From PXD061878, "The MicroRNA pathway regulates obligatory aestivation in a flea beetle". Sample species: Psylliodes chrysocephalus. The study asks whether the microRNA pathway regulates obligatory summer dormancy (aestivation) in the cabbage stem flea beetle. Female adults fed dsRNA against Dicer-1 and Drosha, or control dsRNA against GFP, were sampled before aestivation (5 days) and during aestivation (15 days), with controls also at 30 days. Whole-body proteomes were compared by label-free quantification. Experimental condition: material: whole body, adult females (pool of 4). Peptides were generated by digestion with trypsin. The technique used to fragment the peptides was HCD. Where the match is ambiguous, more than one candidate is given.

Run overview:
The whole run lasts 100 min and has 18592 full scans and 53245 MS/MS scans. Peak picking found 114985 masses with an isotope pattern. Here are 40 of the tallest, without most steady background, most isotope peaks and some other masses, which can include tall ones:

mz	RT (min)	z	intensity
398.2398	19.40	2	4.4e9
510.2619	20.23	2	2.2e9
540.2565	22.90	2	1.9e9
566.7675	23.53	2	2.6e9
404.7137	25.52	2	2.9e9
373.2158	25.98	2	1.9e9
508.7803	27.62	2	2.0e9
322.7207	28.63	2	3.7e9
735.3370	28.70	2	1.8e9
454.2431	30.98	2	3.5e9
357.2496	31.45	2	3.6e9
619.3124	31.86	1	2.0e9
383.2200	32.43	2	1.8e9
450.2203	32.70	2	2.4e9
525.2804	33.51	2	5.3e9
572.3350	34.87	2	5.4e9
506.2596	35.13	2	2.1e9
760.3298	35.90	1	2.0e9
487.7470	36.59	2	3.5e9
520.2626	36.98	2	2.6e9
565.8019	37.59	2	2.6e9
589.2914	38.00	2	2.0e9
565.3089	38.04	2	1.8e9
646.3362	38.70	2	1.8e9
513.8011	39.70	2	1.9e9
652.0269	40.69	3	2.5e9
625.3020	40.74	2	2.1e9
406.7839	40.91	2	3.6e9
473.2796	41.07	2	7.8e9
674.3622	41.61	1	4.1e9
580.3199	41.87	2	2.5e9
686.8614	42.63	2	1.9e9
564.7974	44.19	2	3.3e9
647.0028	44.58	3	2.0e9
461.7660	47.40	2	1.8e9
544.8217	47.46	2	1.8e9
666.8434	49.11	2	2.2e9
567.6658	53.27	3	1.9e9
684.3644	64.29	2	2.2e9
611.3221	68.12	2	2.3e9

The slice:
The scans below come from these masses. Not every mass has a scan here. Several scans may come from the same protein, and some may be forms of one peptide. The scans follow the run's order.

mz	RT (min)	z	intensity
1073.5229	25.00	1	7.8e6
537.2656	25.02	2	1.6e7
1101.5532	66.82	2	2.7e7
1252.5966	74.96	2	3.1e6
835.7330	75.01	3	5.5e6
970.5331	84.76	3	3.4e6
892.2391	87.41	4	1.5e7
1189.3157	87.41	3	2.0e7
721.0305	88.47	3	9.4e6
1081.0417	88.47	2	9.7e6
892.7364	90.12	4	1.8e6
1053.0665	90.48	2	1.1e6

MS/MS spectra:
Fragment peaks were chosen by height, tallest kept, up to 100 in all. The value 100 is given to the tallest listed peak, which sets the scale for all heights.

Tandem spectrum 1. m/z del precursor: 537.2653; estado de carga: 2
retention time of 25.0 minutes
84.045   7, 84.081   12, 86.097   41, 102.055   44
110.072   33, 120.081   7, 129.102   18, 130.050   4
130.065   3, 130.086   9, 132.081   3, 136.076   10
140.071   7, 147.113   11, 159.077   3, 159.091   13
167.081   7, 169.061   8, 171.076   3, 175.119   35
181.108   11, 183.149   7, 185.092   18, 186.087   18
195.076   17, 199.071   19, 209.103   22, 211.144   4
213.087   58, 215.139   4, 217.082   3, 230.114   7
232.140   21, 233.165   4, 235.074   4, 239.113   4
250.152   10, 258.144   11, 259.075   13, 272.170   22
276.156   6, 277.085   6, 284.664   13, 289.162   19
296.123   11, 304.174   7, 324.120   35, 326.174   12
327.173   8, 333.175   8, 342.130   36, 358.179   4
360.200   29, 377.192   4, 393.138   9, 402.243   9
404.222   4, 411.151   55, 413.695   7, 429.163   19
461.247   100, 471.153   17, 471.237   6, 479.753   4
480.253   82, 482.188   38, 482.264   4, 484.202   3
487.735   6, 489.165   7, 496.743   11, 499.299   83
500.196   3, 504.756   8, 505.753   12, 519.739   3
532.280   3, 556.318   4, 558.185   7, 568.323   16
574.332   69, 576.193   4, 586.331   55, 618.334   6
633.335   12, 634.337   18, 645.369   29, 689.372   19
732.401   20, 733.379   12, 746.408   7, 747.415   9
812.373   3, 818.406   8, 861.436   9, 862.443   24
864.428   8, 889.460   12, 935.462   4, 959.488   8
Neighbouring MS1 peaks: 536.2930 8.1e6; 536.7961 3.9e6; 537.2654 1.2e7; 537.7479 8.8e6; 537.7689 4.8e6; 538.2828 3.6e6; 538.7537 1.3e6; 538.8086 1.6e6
Peak annotations:
84.05,a1
86.10,imm(L/I)
102.06,imm(E)
175.12,y1
185.09,a2
195.08,b2-18
213.09,b2
232.14,y2
324.12,b3-18
342.13,b3
360.20,y3
411.15,b4-18
429.16,b4
461.25,y4
482.19,b5-18
500.20,b5
556.32,y5-18
574.33,y5
645.37,y6
732.40,y7
861.44,y8
Sequences that fit:
* [Gln->pyro-Glu]-QTESALTQGR, 99%
Protein: Enoyl-CoA delta isomerase 1, mitochondrial (PSYICH_LOCUS3937, A0A9P0CJ71)

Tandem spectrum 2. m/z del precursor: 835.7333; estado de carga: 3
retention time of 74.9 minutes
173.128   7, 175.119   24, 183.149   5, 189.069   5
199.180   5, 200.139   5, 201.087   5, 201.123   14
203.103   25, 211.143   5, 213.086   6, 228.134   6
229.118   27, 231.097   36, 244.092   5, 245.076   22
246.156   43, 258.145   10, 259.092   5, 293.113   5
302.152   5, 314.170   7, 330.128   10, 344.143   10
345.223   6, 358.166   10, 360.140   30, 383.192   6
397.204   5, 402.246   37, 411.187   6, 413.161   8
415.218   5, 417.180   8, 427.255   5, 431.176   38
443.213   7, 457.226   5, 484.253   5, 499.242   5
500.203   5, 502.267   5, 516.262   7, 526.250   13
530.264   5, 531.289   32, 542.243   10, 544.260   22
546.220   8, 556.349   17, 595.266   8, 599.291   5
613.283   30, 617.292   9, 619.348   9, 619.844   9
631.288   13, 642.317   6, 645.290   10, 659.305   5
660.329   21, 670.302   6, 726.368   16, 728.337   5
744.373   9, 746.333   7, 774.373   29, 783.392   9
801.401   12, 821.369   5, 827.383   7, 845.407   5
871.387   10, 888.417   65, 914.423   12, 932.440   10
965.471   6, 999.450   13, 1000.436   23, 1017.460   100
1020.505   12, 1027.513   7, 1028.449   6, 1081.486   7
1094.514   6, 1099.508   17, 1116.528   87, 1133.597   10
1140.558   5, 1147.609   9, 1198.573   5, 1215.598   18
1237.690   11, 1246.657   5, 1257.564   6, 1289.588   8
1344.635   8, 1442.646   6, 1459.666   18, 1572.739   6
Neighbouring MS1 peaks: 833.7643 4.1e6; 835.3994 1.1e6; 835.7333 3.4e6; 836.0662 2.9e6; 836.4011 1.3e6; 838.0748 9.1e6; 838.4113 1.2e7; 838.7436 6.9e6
Peak annotations:
173.13,internal LS-28
175.12,y1
189.07,internal GM
201.09,internal EA
201.12,internal LS
203.10,a2
213.09,b2-18
228.13,internal GVA
229.12,internal ID
231.10,b2
244.09,internal EN
245.08,internal DE
246.16,y2
258.15,internal SIG
259.09,internal EE
302.15,internal IGM
314.17,internal EAL
330.13,internal EEA
344.14,internal DEV
345.22,y3
360.14,b3
402.25,y4
413.16,b4-18
417.18,internal GMID
431.18,b4
443.21,internal EEAL
457.23,internal IDEV
516.26,a5
526.25,b5-18
531.29,y5
544.26,b5
599.29,y11-18^2
613.28,b6-18
631.29,b6
642.32,y6-18
660.33,y6
726.37,b7-18
744.37,b7
774.37,y7
783.39,b8-18
801.40,b8
871.39,y8-17
888.42,y8
914.42,b9-18
932.44,b9
999.45,y9-18
1000.44,y9-17
1017.46,y9
1027.51,b10-18
1099.51,y10-17
1116.53,y10
1198.57,y11-17
1215.60,y11
1289.59,b12
1344.64,y12
1442.65,y13-17
1459.67,y13
1572.74,y14
Sequences that fit:
* TEEALSIGMIDEVVENNEEGVAR at M+1, 99%
Protein: Enoyl-CoA delta isomerase 1, mitochondrial (PSYICH_LOCUS3937, A0A9P0CJ71)

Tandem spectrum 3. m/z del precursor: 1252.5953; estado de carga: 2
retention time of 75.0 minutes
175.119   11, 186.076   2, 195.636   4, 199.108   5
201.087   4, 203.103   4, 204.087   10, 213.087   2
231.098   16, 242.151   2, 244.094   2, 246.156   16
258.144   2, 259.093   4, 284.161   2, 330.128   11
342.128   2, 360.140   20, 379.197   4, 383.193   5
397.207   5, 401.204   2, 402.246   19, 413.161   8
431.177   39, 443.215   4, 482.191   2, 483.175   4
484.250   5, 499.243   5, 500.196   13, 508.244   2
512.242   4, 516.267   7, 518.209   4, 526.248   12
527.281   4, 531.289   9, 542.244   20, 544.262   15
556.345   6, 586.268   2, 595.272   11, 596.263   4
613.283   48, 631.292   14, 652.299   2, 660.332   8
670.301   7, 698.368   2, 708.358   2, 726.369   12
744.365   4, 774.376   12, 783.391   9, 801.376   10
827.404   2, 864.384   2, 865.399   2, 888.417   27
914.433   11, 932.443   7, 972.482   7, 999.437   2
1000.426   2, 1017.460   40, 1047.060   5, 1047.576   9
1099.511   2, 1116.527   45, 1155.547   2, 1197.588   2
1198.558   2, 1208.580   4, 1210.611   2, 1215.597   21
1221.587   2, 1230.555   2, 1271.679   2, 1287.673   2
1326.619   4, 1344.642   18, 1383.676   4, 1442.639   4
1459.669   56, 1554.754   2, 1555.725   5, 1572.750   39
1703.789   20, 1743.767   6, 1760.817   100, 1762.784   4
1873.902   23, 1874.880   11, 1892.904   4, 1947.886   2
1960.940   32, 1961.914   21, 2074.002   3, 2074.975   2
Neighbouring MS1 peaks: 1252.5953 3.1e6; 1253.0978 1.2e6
Peak annotations:
175.12,y1
201.09,internal EA
203.10,a2
213.09,b2-18
231.10,b2
244.09,internal EN
246.16,y2
258.14,internal SIG
259.09,internal EE
330.13,internal EEA
342.13,b3-18
360.14,b3
401.20,internal EALS
402.25,y4
431.18,b4
443.22,internal EEAL
516.27,a5
526.25,b5-18
531.29,y5
544.26,b5
613.28,b6-18
631.29,b6
660.33,y6
726.37,b7-18
774.38,y7
783.39,b8-18
888.42,y8
914.43,b9-18
932.44,b9
1000.43,y9-17
1017.46,y9
1099.51,y10-17
1116.53,y10
1197.59,y11-18
1215.60,y11
1326.62,y12-18
1344.64,y12
1442.64,y13-17
1459.67,y13
1554.75,y14-18
1555.73,y14-17
1572.75,y14
1703.79,y15
1760.82,y16
1873.90,y17
1960.94,y18
2074.00,y19
Sequences that fit:
* TEEALSIGMIDEVVENNEEGVAR, 99%
Protein: Enoyl-CoA delta isomerase 1, mitochondrial (PSYICH_LOCUS3937, A0A9P0CJ71)

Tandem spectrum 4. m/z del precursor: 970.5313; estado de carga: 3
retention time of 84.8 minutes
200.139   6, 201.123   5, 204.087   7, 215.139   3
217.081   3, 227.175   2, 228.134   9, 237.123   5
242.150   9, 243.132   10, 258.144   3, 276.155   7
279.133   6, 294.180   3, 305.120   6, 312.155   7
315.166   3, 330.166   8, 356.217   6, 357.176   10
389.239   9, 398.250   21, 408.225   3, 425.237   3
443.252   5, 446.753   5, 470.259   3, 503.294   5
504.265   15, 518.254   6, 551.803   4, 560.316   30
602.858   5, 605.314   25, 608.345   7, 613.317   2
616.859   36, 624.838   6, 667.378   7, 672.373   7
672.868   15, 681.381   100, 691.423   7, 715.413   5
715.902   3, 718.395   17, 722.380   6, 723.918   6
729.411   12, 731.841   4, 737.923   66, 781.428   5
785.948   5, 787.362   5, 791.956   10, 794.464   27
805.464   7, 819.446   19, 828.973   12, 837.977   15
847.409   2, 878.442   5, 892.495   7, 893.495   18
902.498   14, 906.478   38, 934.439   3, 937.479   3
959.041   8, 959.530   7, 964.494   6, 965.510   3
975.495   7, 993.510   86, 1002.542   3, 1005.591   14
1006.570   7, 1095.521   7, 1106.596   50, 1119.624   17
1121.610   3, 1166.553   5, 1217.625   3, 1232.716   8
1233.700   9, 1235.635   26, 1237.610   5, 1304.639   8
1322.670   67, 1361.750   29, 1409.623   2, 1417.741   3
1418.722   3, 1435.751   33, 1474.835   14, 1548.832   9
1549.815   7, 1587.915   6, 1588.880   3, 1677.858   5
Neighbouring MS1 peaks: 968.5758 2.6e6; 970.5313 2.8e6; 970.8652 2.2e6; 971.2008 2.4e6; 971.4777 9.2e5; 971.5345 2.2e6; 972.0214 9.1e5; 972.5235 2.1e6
Peak annotations:
200.14,internal LN-28
201.12,internal SL
215.14,internal TL
217.08,internal SE
227.18,internal IL
228.13,internal LN
242.15,b2
243.13,internal LE
258.14,y2-18
276.16,y2
294.18,internal PPV
312.16,internal LSE-18
315.17,internal NSL
330.17,internal LSE
356.22,internal LEI
357.18,internal NLE
389.24,y3
398.25,b3
408.23,internal PPVN
443.25,internal EILS
446.75,b8^2
470.26,internal LNLE
503.29,b9^2
504.27,y4
551.80,b10-17^2
560.32,b10^2
605.31,y5
608.35,b11-17^2
616.86,b11^2
672.37,b12-18^2
672.87,b12-17^2
681.38,b12^2
691.42,b6
718.40,y6
729.41,b13-17^2
737.92,b13^2
785.95,b14-17^2
794.46,b14^2
805.46,b7
819.45,y7
828.97,b15-18^2
837.98,b15^2
892.50,b8
893.50,b16-18^2
902.50,b16^2
906.48,y8
959.04,b17^2
975.50,y9-18
993.51,y9
1005.59,b9
1106.60,y10
1119.62,b10
1217.63,y11-18
1232.72,b11
1235.64,y11
1322.67,y12
1361.75,b12
1417.74,y13-18
1418.72,y13-17
1435.75,y13
1474.84,b13
1548.83,y14
1587.92,b14
1677.86,y15
Sequences that fit:
* LQRPPVNSLNLEILSEISSTLTDLEK, 99%
Protein: Enoyl-CoA delta isomerase 1, mitochondrial (PSYICH_LOCUS3937, A0A9P0CJ71)

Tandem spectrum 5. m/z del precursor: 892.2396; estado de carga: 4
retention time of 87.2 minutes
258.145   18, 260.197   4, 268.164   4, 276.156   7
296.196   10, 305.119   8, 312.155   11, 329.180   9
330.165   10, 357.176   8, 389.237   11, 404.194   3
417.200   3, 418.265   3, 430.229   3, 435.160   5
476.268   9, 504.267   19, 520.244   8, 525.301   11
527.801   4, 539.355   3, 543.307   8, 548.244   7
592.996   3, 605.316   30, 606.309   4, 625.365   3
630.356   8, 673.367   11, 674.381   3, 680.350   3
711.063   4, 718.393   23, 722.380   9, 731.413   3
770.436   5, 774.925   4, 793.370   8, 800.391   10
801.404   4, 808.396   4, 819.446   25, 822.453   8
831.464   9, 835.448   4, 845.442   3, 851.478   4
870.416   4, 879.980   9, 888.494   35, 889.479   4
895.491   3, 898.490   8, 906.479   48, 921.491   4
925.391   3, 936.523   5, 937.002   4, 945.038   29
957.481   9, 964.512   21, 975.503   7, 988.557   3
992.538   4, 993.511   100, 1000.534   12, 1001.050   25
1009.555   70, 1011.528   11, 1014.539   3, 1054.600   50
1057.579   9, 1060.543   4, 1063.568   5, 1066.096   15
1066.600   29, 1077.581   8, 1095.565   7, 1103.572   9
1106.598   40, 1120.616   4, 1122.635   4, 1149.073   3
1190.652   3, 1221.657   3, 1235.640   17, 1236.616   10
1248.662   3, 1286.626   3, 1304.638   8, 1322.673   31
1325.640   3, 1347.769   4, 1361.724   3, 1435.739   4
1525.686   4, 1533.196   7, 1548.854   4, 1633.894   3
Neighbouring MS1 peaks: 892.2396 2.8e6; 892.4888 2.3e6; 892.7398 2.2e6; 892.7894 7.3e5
Compared with scan 4, the neutral mass is about 656.36 Da heavier. Recurring here: that scan's y6, y7, y8, y9, y10, y11, y12 and y13. Moved by the same mass, divided by the ion's charge: that scan's b2 to 898.49 (b9 here), b3 to 1054.60 (b10 here), b6 to 1347.77 (b13 here), b8 to 1548.85 (b15 here), b8^2 to 774.93 (b15^2 here).
Peak annotations:
258.15,b3
276.16,y2
312.16,internal LSE-18
329.18,b4
330.17,internal LSE
357.18,internal NLE
389.24,y3
417.20,internal SEIS
430.23,b5
504.27,y4
525.30,b6-18
527.80,b10^2
543.31,b6
605.32,y5
674.38,b13^2
718.39,y6
731.41,b14^2
770.44,b8
774.93,b15^2
819.45,y7
822.45,b16-18^2
831.46,b16^2
879.98,b17-17^2
888.49,b17^2
898.49,b9
906.48,y8
936.52,b18-17^2
945.04,b18^2
975.50,y9-18
993.51,y9
1000.53,b19-18^2
1001.05,b19-17^2
1009.56,b19^2
1054.60,b10
1057.58,b20-17^2
1066.10,b20^2
1066.60,b20^2 iso1
1106.60,y10
1122.64,b21^2
1221.66,b23-18^2
1235.64,y11
1304.64,y12-18
1322.67,y12
1347.77,b13
1435.74,y13
1548.85,b15
Sequences that fit:
* TGVATLNLQRPPVNSLNLEILSEISSTLTDLEK, 99%
Protein: Enoyl-CoA delta isomerase 1, mitochondrial (PSYICH_LOCUS3937, A0A9P0CJ71)

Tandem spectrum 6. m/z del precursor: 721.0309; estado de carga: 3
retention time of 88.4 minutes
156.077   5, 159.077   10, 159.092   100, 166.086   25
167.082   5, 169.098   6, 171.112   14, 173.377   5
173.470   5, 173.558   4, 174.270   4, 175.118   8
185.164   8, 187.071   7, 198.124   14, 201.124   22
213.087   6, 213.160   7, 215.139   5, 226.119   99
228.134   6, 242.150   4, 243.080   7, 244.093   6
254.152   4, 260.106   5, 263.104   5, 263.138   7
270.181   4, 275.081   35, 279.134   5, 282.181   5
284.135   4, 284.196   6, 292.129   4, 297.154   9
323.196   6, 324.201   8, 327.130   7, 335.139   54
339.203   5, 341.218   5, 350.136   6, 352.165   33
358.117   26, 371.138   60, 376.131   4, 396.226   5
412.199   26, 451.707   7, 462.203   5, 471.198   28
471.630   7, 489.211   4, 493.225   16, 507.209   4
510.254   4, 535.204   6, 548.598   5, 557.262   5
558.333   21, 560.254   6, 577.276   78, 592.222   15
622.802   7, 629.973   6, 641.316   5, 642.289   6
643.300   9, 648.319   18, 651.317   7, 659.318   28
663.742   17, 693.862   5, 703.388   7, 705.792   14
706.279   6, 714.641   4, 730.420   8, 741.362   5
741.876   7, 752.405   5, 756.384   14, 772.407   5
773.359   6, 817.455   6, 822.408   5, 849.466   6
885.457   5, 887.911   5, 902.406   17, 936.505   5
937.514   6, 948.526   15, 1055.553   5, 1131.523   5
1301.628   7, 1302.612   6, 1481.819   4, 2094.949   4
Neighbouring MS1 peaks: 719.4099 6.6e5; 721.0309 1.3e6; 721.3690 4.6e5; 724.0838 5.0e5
Peak annotations:
159.09,imm(W)
166.09,y1
270.18,internal GIV
275.08,b2
284.20,internal IGL
297.15,internal APQ
341.22,internal GIVA
352.17,y2
358.12,b3-18
376.13,b3
396.23,internal VAPQ
412.20,internal PQW
471.20,b4-18
489.21,b4
560.25,y4-17
577.28,y4
641.32,b6-18
642.29,b6-17
648.32,y5
659.32,b6
773.36,b7
902.41,b8
1131.52,b10
1301.63,b12
Sequences that fit:
* NC[Carbamidomethyl]TIGLNETQLGIVAPQWF, 99%
Protein: Enoyl-CoA delta isomerase 1, mitochondrial (PSYICH_LOCUS3937, A0A9P0CJ71)

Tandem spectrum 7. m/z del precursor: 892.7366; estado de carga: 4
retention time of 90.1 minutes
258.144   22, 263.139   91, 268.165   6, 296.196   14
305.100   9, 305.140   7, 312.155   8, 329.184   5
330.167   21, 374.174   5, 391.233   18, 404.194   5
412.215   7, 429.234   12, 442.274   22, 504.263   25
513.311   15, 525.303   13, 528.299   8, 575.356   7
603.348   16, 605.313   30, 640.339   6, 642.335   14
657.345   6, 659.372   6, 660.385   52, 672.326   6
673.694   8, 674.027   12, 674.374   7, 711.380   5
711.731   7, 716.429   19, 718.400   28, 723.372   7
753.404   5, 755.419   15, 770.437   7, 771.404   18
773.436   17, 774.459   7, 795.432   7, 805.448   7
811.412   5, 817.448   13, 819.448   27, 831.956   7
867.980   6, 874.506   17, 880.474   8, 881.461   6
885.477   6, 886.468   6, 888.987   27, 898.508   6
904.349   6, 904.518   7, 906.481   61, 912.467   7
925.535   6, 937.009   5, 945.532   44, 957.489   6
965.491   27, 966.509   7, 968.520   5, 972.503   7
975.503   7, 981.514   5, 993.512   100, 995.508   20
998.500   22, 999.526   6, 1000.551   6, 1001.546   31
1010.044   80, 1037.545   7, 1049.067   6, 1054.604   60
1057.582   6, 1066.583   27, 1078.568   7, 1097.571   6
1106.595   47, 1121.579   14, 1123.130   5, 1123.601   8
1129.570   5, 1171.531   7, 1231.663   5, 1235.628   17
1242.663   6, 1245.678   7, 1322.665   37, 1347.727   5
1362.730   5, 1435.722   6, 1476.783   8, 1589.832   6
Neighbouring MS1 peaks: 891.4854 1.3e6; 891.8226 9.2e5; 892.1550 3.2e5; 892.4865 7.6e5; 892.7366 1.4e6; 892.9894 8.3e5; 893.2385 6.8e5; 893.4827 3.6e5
Peak annotations:
258.14,b3
312.16,internal PVN[Deamidated]
329.18,b4
330.17,internal LSE
412.22,b5-18
504.26,y4
525.30,b6-18
605.31,y5
640.34,b7-17
657.35,b7
718.40,y6
753.40,b8-17
770.44,b8
819.45,y7
831.96,b16^2
880.47,b9-18
881.46,b9-17
888.99,b17^2
898.51,b9
906.48,y8
937.01,b18-17^2
945.53,b18^2
975.50,y9-18
993.51,y9
1000.55,y18-18^2
1001.55,b19-17^2
1010.04,b19^2
1054.60,b10
1057.58,b20-18^2
1066.58,b20^2
1106.60,y10
1123.13,b21^2
1231.66,b12-17
1235.63,y11
1322.67,y12
1589.83,b30^2
Sequences that fit:
* TGVATLNLQRPPVN[Deamidated]SLNLEILSEISSTLTDLEK at M+1, 80%
* TGVATLNLQRPPVNSLN[Deamidated]LEILSEISSTLTDLEK at M+1, 5%
Protein: Enoyl-CoA delta isomerase 1, mitochondrial (PSYICH_LOCUS3937, A0A9P0CJ71)

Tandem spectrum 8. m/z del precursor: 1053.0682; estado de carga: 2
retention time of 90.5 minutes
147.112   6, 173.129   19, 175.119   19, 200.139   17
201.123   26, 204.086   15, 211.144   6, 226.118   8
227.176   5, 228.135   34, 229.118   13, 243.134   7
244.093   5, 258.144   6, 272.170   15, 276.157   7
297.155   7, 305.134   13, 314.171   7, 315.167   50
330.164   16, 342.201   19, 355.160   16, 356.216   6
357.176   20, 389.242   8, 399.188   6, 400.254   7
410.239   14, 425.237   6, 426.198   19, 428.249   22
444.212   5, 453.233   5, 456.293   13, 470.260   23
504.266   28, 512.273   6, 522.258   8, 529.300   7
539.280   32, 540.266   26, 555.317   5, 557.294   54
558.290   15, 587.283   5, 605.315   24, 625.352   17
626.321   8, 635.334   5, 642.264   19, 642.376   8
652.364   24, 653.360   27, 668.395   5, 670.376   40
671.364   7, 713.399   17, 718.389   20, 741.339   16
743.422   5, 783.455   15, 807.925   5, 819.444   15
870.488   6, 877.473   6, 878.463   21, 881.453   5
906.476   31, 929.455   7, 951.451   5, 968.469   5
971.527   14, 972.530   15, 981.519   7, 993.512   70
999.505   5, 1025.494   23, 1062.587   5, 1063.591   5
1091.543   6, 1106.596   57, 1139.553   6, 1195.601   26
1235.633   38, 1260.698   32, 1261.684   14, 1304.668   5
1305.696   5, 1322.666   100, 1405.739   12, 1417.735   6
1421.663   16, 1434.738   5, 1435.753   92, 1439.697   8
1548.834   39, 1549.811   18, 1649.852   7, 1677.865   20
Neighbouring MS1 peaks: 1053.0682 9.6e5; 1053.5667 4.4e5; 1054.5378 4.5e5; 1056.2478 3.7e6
Against scan 4, this peptide measures about 804.45 Da lighter. Shared peaks include scan 4's y8, y9, y10, y11, y12, y13, y14 and y15. Shifted by that mass: scan 4's b10 to 315.17 (b3 here), b12 to 557.29 (b5 here), b13 to 670.38 (b6 here), b14 to 783.46 (b7 here).
Peak annotations:
147.11,y1
173.13,a2
200.14,internal LN-28
201.12,b2
227.18,internal IL
228.14,internal LN
229.12,internal DL
243.13,internal LE
258.14,y2-18
276.16,y2
297.16,b3-18
315.17,b3
330.16,internal LSE
356.22,internal LEI
357.18,internal NLE
389.24,y3
400.25,a4
410.24,b4-18
428.25,b4
470.26,internal LNLE
504.27,y4
529.30,a5
539.28,b5-18
540.27,b5-17
557.29,b5
605.32,y5
652.36,b6-18
653.36,b6-17
670.38,b6
718.39,y6
783.46,b7
819.44,y7
870.49,b8
906.48,y8
981.52,b9-18
993.51,y9
1106.60,y10
1235.63,y11
1304.67,y12-18
1322.67,y12
1417.74,y13-18
1435.75,y13
1548.83,y14
1677.87,y15
Sequences that fit:
* SLNLEILSEISSTLTDLEK, 99%
Protein: Enoyl-CoA delta isomerase 1, mitochondrial (PSYICH_LOCUS3937, A0A9P0CJ71)

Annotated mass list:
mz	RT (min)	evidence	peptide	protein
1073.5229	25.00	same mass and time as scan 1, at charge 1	[Gln->pyro-Glu]-QTESALTQGR	Enoyl-CoA delta isomerase 1, mitochondrial (A0A9P0CJ71)
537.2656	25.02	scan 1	[Gln->pyro-Glu]-QTESALTQGR	Enoyl-CoA delta isomerase 1, mitochondrial (A0A9P0CJ71)
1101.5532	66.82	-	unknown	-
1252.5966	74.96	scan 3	TEEALSIGMIDEVVENNEEGVAR	Enoyl-CoA delta isomerase 1, mitochondrial (A0A9P0CJ71)
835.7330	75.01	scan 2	TEEALSIGMIDEVVENNEEGVAR at M+1	Enoyl-CoA delta isomerase 1, mitochondrial (A0A9P0CJ71)
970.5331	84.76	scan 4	LQRPPVNSLNLEILSEISSTLTDLEK	Enoyl-CoA delta isomerase 1, mitochondrial (A0A9P0CJ71)
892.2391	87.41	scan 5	TGVATLNLQRPPVNSLNLEILSEISSTLTDLEK	Enoyl-CoA delta isomerase 1, mitochondrial (A0A9P0CJ71)
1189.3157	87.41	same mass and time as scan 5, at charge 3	TGVATLNLQRPPVNSLNLEILSEISSTLTDLEK	Enoyl-CoA delta isomerase 1, mitochondrial (A0A9P0CJ71)
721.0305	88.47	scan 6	NC[Carbamidomethyl]TIGLNETQLGIVAPQWF	Enoyl-CoA delta isomerase 1, mitochondrial (A0A9P0CJ71)
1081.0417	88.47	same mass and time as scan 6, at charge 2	NC[Carbamidomethyl]TIGLNETQLGIVAPQWF	Enoyl-CoA delta isomerase 1, mitochondrial (A0A9P0CJ71)
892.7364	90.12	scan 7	TGVATLNLQRPPVN[Deamidated]SLNLEILSEISSTLTDLEK at M+1 (uncertain)	Enoyl-CoA delta isomerase 1, mitochondrial (A0A9P0CJ71)
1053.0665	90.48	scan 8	SLNLEILSEISSTLTDLEK	Enoyl-CoA delta isomerase 1, mitochondrial (A0A9P0CJ71)

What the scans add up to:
- Scans 1, 2, 3, 4, 5, 6, 7 and 8: 6 peptides of Enoyl-CoA delta isomerase 1, mitochondrial (PSYICH_LOCUS3937, A0A9P0CJ71). These scans cover residues 34-66, 147-165, 177-186 and 190-212 of its 280 residues.